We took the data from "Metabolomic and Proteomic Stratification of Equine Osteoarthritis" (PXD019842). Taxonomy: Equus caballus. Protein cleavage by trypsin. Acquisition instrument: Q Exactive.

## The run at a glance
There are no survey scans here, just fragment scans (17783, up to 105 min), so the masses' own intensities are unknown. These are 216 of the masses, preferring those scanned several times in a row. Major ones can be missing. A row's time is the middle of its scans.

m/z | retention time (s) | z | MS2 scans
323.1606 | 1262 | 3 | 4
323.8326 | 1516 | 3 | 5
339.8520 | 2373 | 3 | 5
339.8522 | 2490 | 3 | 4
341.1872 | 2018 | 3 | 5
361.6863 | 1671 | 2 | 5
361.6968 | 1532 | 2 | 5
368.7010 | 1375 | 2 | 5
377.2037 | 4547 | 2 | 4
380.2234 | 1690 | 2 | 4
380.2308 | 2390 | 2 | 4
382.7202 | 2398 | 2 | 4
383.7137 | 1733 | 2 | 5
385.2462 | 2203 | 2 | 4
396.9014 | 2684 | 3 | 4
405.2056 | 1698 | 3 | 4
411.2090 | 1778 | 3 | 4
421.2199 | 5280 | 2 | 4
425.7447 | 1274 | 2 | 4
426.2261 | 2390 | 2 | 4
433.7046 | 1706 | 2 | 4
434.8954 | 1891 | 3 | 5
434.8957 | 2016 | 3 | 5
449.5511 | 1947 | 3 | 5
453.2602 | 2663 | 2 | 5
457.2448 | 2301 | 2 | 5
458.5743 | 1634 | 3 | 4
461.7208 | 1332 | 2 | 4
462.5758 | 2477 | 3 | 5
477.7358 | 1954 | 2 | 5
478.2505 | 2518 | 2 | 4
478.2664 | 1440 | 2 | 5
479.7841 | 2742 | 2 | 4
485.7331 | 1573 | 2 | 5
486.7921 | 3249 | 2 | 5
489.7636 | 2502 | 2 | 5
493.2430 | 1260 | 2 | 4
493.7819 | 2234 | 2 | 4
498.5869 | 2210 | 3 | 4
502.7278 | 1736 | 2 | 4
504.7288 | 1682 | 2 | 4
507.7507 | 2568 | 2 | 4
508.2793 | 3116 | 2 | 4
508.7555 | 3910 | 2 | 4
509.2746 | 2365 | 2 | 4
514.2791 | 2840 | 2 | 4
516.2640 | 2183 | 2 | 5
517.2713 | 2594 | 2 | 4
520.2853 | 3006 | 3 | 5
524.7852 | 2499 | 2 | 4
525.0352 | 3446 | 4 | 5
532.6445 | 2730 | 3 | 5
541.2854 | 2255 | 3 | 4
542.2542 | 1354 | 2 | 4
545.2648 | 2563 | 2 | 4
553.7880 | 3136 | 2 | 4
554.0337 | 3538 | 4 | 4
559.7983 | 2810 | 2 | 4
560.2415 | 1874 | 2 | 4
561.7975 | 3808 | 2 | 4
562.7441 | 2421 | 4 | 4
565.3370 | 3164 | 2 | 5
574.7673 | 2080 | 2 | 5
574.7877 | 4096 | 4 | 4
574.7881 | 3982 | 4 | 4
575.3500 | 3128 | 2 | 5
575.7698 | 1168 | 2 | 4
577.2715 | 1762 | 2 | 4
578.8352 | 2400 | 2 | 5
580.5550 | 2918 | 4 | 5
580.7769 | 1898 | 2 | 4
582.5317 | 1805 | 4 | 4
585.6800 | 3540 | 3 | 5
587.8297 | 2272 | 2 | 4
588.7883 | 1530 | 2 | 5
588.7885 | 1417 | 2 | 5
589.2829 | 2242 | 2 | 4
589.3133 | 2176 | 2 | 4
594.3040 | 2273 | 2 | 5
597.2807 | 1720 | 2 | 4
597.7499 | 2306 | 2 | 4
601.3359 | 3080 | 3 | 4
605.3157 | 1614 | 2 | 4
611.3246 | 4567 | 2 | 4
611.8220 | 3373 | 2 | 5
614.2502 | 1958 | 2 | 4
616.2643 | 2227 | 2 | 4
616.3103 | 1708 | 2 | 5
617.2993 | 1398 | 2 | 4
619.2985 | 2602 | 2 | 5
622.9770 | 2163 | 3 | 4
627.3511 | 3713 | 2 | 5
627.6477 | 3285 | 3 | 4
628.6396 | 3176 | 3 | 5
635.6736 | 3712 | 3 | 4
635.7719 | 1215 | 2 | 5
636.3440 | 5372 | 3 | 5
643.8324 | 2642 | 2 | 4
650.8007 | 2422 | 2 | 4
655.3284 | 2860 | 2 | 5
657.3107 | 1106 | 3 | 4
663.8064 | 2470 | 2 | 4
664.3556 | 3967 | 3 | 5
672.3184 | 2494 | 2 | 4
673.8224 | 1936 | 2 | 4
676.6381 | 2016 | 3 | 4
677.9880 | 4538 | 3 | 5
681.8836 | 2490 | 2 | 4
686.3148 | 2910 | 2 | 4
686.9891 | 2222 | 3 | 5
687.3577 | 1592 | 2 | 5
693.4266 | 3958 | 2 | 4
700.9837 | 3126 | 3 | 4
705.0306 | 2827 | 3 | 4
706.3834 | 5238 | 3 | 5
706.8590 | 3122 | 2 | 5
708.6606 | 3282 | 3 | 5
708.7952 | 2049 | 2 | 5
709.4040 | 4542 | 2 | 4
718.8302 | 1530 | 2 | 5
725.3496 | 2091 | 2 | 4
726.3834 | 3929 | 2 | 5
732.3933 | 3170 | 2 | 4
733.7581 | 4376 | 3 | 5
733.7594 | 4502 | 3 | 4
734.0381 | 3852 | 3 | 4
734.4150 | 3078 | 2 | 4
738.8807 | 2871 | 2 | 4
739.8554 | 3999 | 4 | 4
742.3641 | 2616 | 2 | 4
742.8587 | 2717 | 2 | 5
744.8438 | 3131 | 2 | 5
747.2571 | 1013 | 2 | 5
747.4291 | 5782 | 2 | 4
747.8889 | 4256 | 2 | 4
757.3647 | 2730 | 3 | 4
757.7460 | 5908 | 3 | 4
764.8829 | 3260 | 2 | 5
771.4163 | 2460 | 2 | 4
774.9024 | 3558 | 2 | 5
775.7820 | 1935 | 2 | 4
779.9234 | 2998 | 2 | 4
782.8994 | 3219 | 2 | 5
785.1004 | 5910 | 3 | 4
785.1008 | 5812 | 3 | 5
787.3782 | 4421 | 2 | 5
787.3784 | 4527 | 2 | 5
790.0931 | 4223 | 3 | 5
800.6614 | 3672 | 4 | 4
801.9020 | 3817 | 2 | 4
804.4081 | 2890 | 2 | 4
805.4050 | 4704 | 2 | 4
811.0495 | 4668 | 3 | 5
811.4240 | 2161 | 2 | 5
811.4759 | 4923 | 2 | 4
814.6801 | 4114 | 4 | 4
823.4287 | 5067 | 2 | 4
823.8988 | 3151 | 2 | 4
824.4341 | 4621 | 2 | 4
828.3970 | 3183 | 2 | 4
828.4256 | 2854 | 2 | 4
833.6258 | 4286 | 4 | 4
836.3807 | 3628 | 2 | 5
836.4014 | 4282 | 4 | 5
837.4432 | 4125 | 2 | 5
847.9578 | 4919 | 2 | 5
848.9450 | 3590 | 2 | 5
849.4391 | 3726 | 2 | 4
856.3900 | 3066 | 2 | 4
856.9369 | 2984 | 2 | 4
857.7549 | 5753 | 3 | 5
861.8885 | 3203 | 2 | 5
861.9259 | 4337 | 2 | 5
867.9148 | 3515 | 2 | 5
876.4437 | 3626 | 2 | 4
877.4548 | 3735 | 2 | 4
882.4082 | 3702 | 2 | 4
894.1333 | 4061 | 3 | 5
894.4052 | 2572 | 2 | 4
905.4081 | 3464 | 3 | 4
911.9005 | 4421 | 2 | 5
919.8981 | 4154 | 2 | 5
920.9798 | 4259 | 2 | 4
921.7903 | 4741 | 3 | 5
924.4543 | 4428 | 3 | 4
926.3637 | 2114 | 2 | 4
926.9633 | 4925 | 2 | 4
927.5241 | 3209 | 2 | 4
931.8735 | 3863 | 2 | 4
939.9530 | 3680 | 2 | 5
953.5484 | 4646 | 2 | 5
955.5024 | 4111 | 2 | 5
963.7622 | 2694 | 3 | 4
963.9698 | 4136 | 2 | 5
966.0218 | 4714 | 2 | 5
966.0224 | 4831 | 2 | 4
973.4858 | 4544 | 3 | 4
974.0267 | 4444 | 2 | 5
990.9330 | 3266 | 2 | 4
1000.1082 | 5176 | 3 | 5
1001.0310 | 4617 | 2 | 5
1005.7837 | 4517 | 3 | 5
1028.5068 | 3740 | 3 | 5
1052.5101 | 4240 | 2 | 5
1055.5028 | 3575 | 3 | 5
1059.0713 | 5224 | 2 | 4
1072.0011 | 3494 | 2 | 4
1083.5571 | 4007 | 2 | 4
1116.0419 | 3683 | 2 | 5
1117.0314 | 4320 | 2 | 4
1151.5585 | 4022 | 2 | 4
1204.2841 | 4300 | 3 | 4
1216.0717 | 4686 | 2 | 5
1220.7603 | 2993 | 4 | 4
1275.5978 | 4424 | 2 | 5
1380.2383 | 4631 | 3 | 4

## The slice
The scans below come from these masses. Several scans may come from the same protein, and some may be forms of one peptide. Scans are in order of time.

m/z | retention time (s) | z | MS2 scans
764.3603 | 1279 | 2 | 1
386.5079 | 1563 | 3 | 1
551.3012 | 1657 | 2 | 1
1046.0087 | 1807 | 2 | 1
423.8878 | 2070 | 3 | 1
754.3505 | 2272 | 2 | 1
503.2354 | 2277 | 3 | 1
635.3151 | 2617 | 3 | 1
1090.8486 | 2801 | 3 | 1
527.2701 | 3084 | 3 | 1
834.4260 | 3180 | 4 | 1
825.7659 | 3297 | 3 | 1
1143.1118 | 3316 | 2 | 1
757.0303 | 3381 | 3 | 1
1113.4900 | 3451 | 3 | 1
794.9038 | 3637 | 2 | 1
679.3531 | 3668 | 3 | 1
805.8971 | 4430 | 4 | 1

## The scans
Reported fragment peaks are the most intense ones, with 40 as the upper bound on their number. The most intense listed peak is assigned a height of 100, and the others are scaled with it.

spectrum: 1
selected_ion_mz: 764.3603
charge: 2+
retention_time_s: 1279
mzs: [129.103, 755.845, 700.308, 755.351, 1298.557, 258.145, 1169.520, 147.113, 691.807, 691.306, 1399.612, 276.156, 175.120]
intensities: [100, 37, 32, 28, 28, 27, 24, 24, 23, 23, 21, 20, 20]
Possible peptides:
- KTESHEQSFGVEK plus a sodium ion in place of a proton (+21.982 Da), site not determined (prob. 40%)
Protein: Factor VII-activating protease (HABP2, A0A5F5PJC3), if the peptide is right
Fragment matches: 129.103 is y1-H2O, 755.845 is prec-NH3^2+, 700.308 is y12^2+, 755.351 is prec-H2O^2+, 1298.557 is y11, 258.145 is y2-H2O, 1169.520 is y10, 147.113 is y1, 691.807 is b12^2+ 13C, 691.306 is b12^2+, 1399.612 is y12, 276.156 is y2

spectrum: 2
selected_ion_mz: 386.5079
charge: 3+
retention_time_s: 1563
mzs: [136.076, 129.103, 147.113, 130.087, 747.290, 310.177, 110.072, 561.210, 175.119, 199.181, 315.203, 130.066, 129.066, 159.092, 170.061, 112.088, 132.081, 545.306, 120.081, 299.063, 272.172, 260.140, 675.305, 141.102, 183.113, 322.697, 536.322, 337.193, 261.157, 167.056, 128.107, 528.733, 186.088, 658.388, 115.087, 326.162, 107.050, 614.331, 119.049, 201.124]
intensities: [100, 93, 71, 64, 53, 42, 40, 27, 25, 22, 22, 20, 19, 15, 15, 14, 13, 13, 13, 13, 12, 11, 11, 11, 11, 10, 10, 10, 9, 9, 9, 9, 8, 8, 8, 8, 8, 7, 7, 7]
Possible peptides:
- TWREC[+57.0215]DYK (prob. 90%)
Protein: Thiol proteinase inhibitor (KNG1, A0A5F5PUE2)
Fragment matches: 136.076 is immonium Y, 129.103 is y1-H2O, 147.113 is y1, 130.087 is y1-NH3, 310.177 is y2, 561.210 is int(REC[+57.0215]D), 159.092 is immonium W, 112.088 is immonium R-NH3, 260.140 is a2, 528.733 is y7^2+

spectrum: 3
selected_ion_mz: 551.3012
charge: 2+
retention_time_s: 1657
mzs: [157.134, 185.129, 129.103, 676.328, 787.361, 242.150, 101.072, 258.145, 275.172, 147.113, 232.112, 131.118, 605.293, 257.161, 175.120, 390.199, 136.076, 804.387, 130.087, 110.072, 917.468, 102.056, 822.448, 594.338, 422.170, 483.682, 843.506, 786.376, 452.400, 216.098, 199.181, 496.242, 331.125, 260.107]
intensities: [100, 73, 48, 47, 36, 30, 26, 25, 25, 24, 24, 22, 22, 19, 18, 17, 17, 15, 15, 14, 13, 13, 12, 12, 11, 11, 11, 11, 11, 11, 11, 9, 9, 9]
Possible peptides:
- ALLQASQDQK (prob. 99%)
Protein: Moesin (MSN, A0A3Q2HM18)
Fragment matches: 157.134 is a2, 185.129 is b2, 129.103 is y1-H2O, 676.328 is y6, 787.361 is y7-NH3, 242.150 is int(LQ), 101.072 is immonium Q, 258.145 is y2-NH3, 275.172 is y2, 147.113 is y1, 605.293 is y5, 257.161 is y2-H2O, 390.199 is y3, 804.387 is y7, 130.087 is y1-NH3, 917.468 is y8, 786.376 is y7-H2O, 216.098 is int(SQ), 331.125 is int(SQD)

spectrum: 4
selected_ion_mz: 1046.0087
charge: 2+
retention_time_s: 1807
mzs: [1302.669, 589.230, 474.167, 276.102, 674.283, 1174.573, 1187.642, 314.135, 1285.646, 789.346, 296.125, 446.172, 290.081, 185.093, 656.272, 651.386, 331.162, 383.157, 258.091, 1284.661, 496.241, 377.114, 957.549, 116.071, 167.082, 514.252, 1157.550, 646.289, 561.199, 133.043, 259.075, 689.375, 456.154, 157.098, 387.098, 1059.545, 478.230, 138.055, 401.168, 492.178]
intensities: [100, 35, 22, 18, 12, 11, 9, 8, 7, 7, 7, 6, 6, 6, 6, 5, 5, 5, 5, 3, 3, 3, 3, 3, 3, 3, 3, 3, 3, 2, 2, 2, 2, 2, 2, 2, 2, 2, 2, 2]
Possible peptides: unidentified

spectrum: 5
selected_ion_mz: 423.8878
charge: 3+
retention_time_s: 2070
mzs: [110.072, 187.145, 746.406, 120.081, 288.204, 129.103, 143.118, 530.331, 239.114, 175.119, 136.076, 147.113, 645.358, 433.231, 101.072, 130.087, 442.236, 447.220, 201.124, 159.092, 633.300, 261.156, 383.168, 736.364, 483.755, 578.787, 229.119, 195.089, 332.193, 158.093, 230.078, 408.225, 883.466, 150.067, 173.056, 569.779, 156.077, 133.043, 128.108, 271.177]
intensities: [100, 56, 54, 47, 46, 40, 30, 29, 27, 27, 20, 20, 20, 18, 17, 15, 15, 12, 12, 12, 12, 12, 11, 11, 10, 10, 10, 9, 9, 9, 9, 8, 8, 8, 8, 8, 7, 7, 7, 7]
Possible peptides:
- IGDTHTDIELR (prob. 99%)
Protein: Collagen alpha-1(XIV) chain (COL14A1, A0A9L0RD15)
Fragment matches: 110.072 is immonium H, 746.406 is y6, 288.204 is y2, 143.118 is a2, 530.331 is y4, 239.114 is int(TH), 175.119 is y1, 645.358 is y5, 433.231 is y7-H2O^2+, 442.236 is y7^2+, 201.124 is int(DI-CO), 483.755 is y8-H2O^2+, 578.787 is y10^2+, 229.119 is int(DI), 158.093 is y1-NH3, 883.466 is y7, 173.056 is int(GD), 569.779 is y10-H2O^2+, 271.177 is y2-NH3

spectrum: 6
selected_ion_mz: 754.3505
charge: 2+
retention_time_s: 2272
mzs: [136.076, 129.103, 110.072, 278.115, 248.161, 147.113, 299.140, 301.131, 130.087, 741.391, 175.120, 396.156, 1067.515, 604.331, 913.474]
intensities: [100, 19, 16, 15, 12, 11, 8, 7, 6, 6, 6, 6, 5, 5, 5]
Possible peptides:
- GGYYYYHNLETK (prob. 99%)
Protein: Ras GTPase-activating-like protein IQGAP1 (IQGAP1, A0A3Q2HXB2)
Fragment matches: 136.076 is immonium Y, 129.103 is y1-H2O, 110.072 is immonium H, 278.115 is b3, 248.161 is y2, 147.113 is y1, 301.131 is int(YH), 130.087 is y1-NH3, 741.391 is y6, 1067.515 is y8, 604.331 is y5

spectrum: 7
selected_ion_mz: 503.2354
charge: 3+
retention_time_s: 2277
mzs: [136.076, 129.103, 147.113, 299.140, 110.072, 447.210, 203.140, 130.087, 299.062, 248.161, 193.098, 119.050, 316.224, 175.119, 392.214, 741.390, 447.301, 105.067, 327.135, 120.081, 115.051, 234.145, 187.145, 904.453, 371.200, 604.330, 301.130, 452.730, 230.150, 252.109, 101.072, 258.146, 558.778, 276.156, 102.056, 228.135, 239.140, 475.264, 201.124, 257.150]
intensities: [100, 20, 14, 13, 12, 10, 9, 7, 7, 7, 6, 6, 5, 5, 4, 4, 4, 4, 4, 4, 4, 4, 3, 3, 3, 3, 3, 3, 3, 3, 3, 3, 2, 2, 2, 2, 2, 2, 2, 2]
Same neutral mass as scan 6, in a different charge state and at about the same time. Recurring here: scan 6's y1, y2, y5 and y6.
Possible peptides:
- GGYYYYHNLETK (prob. 99%)
Protein: Ras GTPase-activating-like protein IQGAP1 (IQGAP1, A0A3Q2HXB2)
Fragment matches: 136.076 is immonium Y, 129.103 is y1-H2O, 147.113 is y1, 299.140 is int(YY-CO), 110.072 is immonium H, 130.087 is y1-NH3, 248.161 is y2, 741.390 is y6, 327.135 is int(YY), 115.051 is b2, 904.453 is y7, 371.200 is y6^2+, 604.330 is y5, 301.130 is int(YH), 452.730 is y7^2+, 230.150 is y2-H2O, 252.109 is int(HN), 102.056 is immonium E, 228.135 is int(NL)

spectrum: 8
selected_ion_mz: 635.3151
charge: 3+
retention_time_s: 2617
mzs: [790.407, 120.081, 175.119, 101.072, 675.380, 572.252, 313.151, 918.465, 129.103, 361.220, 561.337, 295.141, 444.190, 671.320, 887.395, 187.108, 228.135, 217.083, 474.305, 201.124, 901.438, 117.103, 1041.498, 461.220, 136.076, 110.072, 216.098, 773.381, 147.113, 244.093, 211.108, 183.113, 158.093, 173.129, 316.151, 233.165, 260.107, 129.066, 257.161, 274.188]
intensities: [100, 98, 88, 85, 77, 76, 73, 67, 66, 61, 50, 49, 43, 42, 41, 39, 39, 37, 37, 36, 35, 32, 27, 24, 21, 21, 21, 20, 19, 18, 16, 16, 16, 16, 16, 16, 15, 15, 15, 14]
Possible peptides:
- PSQMQVTDVQDNSISVR (prob. 99%)
Protein: Fibronectin (FN1, Q28377)
Fragment matches: 790.407 is y7, 175.119 is y1, 101.072 is immonium Q, 675.380 is y6, 572.252 is b5, 313.151 is b3, 918.465 is y8, 361.220 is y3, 561.337 is y5, 295.141 is b3-H2O, 444.190 is b4, 671.320 is b6, 887.395 is b8, 187.108 is int(SV), 228.135 is int(QV), 217.083 is int(TD), 474.305 is y4, 201.124 is int(VT), 901.438 is y8-NH3, 216.098 is int(SQ), 773.381 is y7-NH3, 244.093 is int(QD), 183.113 is int(VT-H2O), 158.093 is y1-NH3, 173.129 is int(VT-CO), 316.151 is int(VTD), 260.107 is int(QM), 257.161 is y2-NH3, 274.188 is y2

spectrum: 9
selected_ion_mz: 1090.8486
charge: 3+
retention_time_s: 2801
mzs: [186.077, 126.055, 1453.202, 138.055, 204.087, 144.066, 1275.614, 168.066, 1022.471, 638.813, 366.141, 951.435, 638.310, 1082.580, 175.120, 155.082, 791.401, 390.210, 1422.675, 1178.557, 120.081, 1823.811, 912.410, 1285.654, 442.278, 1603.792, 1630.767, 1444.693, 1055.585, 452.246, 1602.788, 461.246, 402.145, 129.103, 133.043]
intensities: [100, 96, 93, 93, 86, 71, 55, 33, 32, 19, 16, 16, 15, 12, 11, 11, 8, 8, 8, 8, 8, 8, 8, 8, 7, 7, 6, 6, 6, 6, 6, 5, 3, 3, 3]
Possible peptides:
- VSVRPLAQC[+57.0215]APGSC[+57.0215]FPGVAC[+57.0215]TQTASGAR with O-linked sugar of composition HexNAc1Hex1 (+365.132 Da) (unlocalised) (prob. 90%)
Protein: Cartilage oligomeric matrix protein (COMP, F6U3D3)
Fragment matches: 186.077 is HexNAc-H2O, 1453.202 is Y0^2+, 138.055 is HexNAc fragment, 204.087 is HexNAc, 144.066 is HexNAc fragment, 1275.614 is y13, 168.066 is HexNAc-2H2O, 1022.471 is y10, 638.813 is y13^2+ 13C, 366.141 is HexHexNAc, 951.435 is y9, 638.310 is y13^2+, 1082.580 is b10, 175.120 is y1, 155.082 is int(PG), 791.401 is y8, 390.210 is y4, 1422.675 is y14, 1178.557 is y12, 120.081 is immonium F, 1823.811 is y18, 912.410 is y18^2+, 442.278 is b4, 1603.792 is a15 13C, 1630.767 is b15, 1602.788 is a15, 461.246 is y5, 402.145 is int(PGSC[+57.0215]), 133.043 is immonium C(cam)

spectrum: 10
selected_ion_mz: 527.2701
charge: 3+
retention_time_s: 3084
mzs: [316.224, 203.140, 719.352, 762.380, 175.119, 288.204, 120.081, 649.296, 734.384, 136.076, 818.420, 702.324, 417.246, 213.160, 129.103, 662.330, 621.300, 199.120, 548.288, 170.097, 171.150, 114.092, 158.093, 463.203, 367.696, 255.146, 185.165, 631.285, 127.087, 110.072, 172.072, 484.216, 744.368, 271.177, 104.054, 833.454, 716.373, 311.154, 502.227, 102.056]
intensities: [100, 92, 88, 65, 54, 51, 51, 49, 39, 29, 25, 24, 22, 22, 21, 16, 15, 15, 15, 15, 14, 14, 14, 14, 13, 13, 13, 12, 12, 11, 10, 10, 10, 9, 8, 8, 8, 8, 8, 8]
Possible peptides:
- EDRTFLVGNMEIR (prob. 99%)
Protein: Cartilage intermediate layer protein (CILP, F7C2J3)
Fragment matches: 719.352 is y6, 762.380 is b6, 175.119 is y1, 288.204 is y2, 120.081 is immonium F, 649.296 is b5, 734.384 is a6, 818.420 is y7, 702.324 is y6-NH3, 417.246 is y3, 213.160 is int(LV), 662.330 is y5, 621.300 is a5, 548.288 is y4, 158.093 is y1-NH3, 185.165 is int(LV-CO), 631.285 is b5-H2O, 172.072 is int(GN), 484.216 is b4-H2O, 744.368 is b6-H2O, 271.177 is y2-NH3, 104.054 is immonium M, 502.227 is b4, 102.056 is a1

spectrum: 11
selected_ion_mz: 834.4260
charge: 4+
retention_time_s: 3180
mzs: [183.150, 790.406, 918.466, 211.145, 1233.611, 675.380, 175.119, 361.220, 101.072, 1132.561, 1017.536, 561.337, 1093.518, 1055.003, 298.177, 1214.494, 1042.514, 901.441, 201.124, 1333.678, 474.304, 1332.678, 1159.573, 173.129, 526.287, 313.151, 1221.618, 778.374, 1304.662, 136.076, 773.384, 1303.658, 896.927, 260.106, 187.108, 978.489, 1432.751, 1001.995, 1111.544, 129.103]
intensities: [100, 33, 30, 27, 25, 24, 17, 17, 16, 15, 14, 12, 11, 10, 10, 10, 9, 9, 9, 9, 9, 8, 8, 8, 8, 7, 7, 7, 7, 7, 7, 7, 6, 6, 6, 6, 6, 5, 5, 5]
Relative to scan 8, the neutral mass is about 1430.75 Da heavier. The peaks in common include that scan's y1, y3, y4, y5, y6, y7 and y8.
Possible peptides:
- PISIDYRTEIDKPSQMQVTDVQDNSISVR (prob. 99%)
Protein: Fibronectin (FN1, Q28377)
Fragment matches: 183.150 is a2, 790.406 is y7, 918.466 is y8, 211.145 is b2, 1233.611 is y11, 675.380 is y6, 175.119 is y1, 361.220 is y3, 101.072 is immonium Q, 1132.561 is y10, 1017.536 is y9, 561.337 is y5, 298.177 is b3, 901.441 is y8-NH3, 201.124 is int(IS), 1333.678 is y12 13C, 474.304 is y4, 1332.678 is y12, 1159.573 is b20^2+, 173.129 is int(IS-CO), 526.287 is b5, 313.151 is int(PSQ), 1304.662 is b11 13C, 136.076 is immonium Y, 773.384 is b20^3+, 1303.658 is b11, 260.106 is int(QM), 187.108 is int(SV), 1001.995 is b17^2+

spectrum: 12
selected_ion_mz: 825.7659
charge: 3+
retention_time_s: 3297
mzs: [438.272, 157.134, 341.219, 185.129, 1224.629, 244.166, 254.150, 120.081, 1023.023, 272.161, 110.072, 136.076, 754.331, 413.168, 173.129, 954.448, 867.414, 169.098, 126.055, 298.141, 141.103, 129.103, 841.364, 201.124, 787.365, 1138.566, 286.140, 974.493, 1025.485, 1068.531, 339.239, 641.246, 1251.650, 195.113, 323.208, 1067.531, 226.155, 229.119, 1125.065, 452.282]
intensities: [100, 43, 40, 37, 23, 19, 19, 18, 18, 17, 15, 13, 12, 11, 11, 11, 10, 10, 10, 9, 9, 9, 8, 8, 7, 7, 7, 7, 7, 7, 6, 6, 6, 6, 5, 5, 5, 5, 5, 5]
Possible peptides:
- IASLTQNC[+57.0215]HIIPAEDFVQPPPK (prob. 90%)
Protein: Thiol proteinase inhibitor (KNG1, A0A5F5PUE2)
Fragment matches: 438.272 is y4, 157.134 is a2, 341.219 is y3, 185.129 is b2, 1224.629 is y11, 244.166 is y2, 254.150 is b3-H2O, 120.081 is immonium F, 272.161 is b3, 110.072 is immonium H, 413.168 is int(PAED), 173.129 is int(SL-CO), 169.098 is int(PA), 298.141 is int(PAE), 141.103 is int(PA-CO), 129.103 is y1-H2O, 201.124 is int(SL), 1138.566 is b10, 1025.485 is b9, 1251.650 is b11, 195.113 is int(PP), 323.208 is y3-H2O, 226.155 is y2-H2O

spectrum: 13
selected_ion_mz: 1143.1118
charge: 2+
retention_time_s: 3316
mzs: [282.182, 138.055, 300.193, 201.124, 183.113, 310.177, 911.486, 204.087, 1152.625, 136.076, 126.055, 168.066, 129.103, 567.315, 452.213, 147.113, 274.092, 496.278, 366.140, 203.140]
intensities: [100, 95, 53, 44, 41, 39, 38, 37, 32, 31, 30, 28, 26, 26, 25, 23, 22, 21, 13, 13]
Possible peptides:
- VTVVYAENGTVLQGSTVASVYK (prob. 90%)
Protein: Paraoxonase (PON1, A0A9L0T0M3)
Fragment matches: 282.182 is b3-H2O, 300.193 is b3, 201.124 is b2, 183.113 is b2-H2O, 310.177 is y2, 911.486 is y9, 1152.625 is y11, 136.076 is immonium Y, 129.103 is y1-H2O, 567.315 is y5, 147.113 is y1, 496.278 is y4

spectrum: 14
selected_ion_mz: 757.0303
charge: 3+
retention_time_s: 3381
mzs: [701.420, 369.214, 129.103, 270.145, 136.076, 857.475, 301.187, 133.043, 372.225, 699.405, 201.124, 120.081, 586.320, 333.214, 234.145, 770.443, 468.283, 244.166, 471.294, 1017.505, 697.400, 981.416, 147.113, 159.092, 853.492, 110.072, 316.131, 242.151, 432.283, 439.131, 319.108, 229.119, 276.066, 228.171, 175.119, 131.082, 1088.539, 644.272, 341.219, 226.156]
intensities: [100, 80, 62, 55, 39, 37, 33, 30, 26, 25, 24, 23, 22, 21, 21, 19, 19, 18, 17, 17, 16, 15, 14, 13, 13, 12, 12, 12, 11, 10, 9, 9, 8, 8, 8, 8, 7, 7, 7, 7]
Possible peptides:
- VKWEYC[+57.0215]DISAC[+57.0215]SALDVAGPK (prob. 99%)
Protein: Factor VII-activating protease (HABP2, A0A5F5PJC3)
Fragment matches: 129.103 is y1-H2O, 136.076 is immonium Y, 857.475 is y9, 301.187 is y3, 133.043 is immonium C(cam), 372.225 is y4, 699.405 is y7, 586.320 is y6, 770.443 is y8, 244.166 is y2, 471.294 is y5, 1017.505 is y10, 981.416 is b7, 147.113 is y1, 159.092 is immonium W, 439.131 is int(YC[+57.0215]D), 319.108 is int(SAC[+57.0215]), 228.171 is b2, 1088.539 is y11, 226.156 is y2-H2O

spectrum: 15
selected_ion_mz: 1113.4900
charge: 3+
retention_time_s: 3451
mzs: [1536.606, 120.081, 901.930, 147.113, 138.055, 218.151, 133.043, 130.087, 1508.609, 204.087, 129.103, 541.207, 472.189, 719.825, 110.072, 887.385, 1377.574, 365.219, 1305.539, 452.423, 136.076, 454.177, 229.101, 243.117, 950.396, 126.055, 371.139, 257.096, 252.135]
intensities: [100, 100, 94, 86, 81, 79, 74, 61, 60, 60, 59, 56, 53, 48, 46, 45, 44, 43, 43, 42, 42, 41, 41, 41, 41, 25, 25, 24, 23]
Possible peptides:
- C[+39.9949]INTSPGFRC[+57.0215]EAC[+57.0215]PPGYSGPTHEGVGMAFAK (prob. 40%)
Protein: Cartilage oligomeric matrix protein (COMP, F6U3D3), if the peptide is right
Fragment matches: 1536.606 is b13, 120.081 is immonium F, 901.930 is y18^2+, 147.113 is y1, 218.151 is y2, 133.043 is immonium C(cam), 130.087 is y1-NH3, 1508.609 is a13, 129.103 is y1-H2O, 541.207 is b5-H2O, 472.189 is b4, 110.072 is immonium H, 1377.574 is b26-H2O^2+, 365.219 is y3, 1305.539 is b11, 136.076 is immonium Y, 454.177 is b4-H2O, 229.101 is a2, 371.139 is b3, 257.096 is b2, 252.135 is int(PPG)

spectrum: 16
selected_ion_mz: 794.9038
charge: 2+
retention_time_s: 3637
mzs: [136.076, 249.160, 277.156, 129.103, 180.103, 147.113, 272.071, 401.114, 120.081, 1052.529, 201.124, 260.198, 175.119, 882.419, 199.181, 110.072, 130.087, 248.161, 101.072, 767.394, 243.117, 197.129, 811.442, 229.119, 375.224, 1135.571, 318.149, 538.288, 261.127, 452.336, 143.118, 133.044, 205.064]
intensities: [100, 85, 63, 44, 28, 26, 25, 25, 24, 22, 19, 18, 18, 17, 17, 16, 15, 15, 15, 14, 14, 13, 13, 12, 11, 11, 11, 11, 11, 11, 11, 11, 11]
Possible peptides:
- YLIM[+15.9949]GLDGATYDLK (prob. 99%)
Protein: C4a anaphylatoxin (LOC100059239, A0A9L0R7H5)
Fragment matches: 136.076 is immonium Y, 249.160 is a2, 277.156 is b2, 129.103 is y1-H2O, 147.113 is y1, 1052.529 is y10, 201.124 is int(LD-CO), 260.198 is y2, 882.419 is y8, 130.087 is y1-NH3, 767.394 is y7, 229.119 is int(LD), 375.224 is y3, 1135.571 is y11-CH4SO, 318.149 is int(IM[+15.9949]G), 538.288 is y4, 261.127 is int(IM[+15.9949]), 205.064 is int(M[+15.9949]G)

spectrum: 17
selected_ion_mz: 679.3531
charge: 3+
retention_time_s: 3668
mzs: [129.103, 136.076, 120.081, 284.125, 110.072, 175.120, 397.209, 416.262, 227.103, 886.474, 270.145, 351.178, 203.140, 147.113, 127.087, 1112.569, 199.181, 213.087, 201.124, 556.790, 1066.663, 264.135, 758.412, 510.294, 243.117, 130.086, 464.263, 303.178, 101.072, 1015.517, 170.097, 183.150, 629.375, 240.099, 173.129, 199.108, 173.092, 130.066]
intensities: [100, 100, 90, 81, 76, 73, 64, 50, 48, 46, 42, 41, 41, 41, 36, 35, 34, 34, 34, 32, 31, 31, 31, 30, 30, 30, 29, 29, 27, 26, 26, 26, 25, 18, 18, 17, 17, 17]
Possible peptides:
- DPALLEGDLPEQENVLQR (prob. 99%)
Protein: Perilipin (PLIN1, F6ZV00)
Fragment matches: 284.125 is b3, 175.120 is y1, 397.209 is b4, 416.262 is y3, 886.474 is y7, 1112.569 is y9, 213.087 is b2, 556.790 is y9^2+, 758.412 is y6, 510.294 is b5, 303.178 is y2, 101.072 is immonium Q, 1015.517 is y8, 629.375 is y5

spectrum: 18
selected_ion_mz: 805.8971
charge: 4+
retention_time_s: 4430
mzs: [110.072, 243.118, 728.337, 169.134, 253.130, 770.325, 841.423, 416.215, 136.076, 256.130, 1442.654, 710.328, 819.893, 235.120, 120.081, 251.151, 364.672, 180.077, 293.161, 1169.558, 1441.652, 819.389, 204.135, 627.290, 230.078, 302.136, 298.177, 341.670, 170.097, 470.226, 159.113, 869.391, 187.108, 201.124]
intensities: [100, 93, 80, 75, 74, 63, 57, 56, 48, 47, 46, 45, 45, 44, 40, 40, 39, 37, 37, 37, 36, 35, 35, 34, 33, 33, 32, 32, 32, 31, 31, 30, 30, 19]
Possible peptides:
- HLDFNTLVDNISVDPVTGDLWVGC[+57.0215]HPN[+0.9840]GK (prob. 90%)
Protein: Paraoxonase (PON1, A0A9L0T0M3)
Fragment matches: 110.072 is immonium H, 728.337 is b6, 770.325 is y7, 841.423 is b7, 416.215 is y4, 1442.654 is y13 13C, 710.328 is b6-H2O, 819.893 is y15^2+ 13C, 235.120 is int(HP), 120.081 is immonium F, 251.151 is b2, 364.672 is b6^2+, 1169.558 is b10, 1441.652 is y13, 819.389 is y15^2+, 204.135 is y2, 627.290 is b5, 230.078 is int(DN), 302.136 is y3-NH3, 298.177 is int(PVT), 470.226 is int(PVTGD), 869.391 is y8, 187.108 is y2-NH3, 201.124 is int(IS)

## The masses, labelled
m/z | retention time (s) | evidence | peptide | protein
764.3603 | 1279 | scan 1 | KTESHEQSFGVEK + a sodium ion in place of a proton (+21.982 Da) (site open) (only a guess) | HABP2, if the peptide is right
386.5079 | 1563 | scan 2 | TWREC[+57.0215]DYK | KNG1
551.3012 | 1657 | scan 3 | ALLQASQDQK | MSN
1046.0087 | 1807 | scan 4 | unknown | -
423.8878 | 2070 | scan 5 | IGDTHTDIELR | COL14A1
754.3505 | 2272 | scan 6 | GGYYYYHNLETK | IQGAP1
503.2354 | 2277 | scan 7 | GGYYYYHNLETK | IQGAP1
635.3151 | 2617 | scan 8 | PSQMQVTDVQDNSISVR | FN1
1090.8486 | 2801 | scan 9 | VSVRPLAQC[+57.0215]APGSC[+57.0215]FPGVAC[+57.0215]TQTASGAR plus O-linked sugar of composition HexNAc1Hex1 (+365.132 Da), site not determined | COMP
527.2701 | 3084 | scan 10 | EDRTFLVGNMEIR | CILP
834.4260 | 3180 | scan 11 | PISIDYRTEIDKPSQMQVTDVQDNSISVR | FN1
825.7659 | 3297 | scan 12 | IASLTQNC[+57.0215]HIIPAEDFVQPPPK | KNG1
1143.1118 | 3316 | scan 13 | VTVVYAENGTVLQGSTVASVYK | PON1
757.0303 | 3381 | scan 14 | VKWEYC[+57.0215]DISAC[+57.0215]SALDVAGPK | HABP2
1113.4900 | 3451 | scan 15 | C[+39.9949]INTSPGFRC[+57.0215]EAC[+57.0215]PPGYSGPTHEGVGMAFAK (only a guess) | COMP, if the peptide is right
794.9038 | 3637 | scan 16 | YLIM[+15.9949]GLDGATYDLK | C4a anaphylatoxin (A0A9L0R7H5)
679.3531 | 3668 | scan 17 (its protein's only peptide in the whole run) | DPALLEGDLPEQENVLQR | PLIN1 (rests on one peptide)
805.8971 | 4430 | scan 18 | HLDFNTLVDNISVDPVTGDLWVGC[+57.0215]HPN[+0.9840]GK | PON1

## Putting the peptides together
- Scans 2 and 12: 2 peptides of Thiol proteinase inhibitor (KNG1, A0A5F5PUE2). These scans cover residues 89-96 and 243-264 of its 653 residues.
- Scans 8 and 11: 2 peptides of Fibronectin (FN1, Q28377). These scans cover residues 1624-1652 of its 2477 residues.
- Scans 13 and 18: 2 peptides of Paraoxonase (PON1, A0A9L0T0M3). These scans cover residues 261-289 and 317-338 of its 355 residues.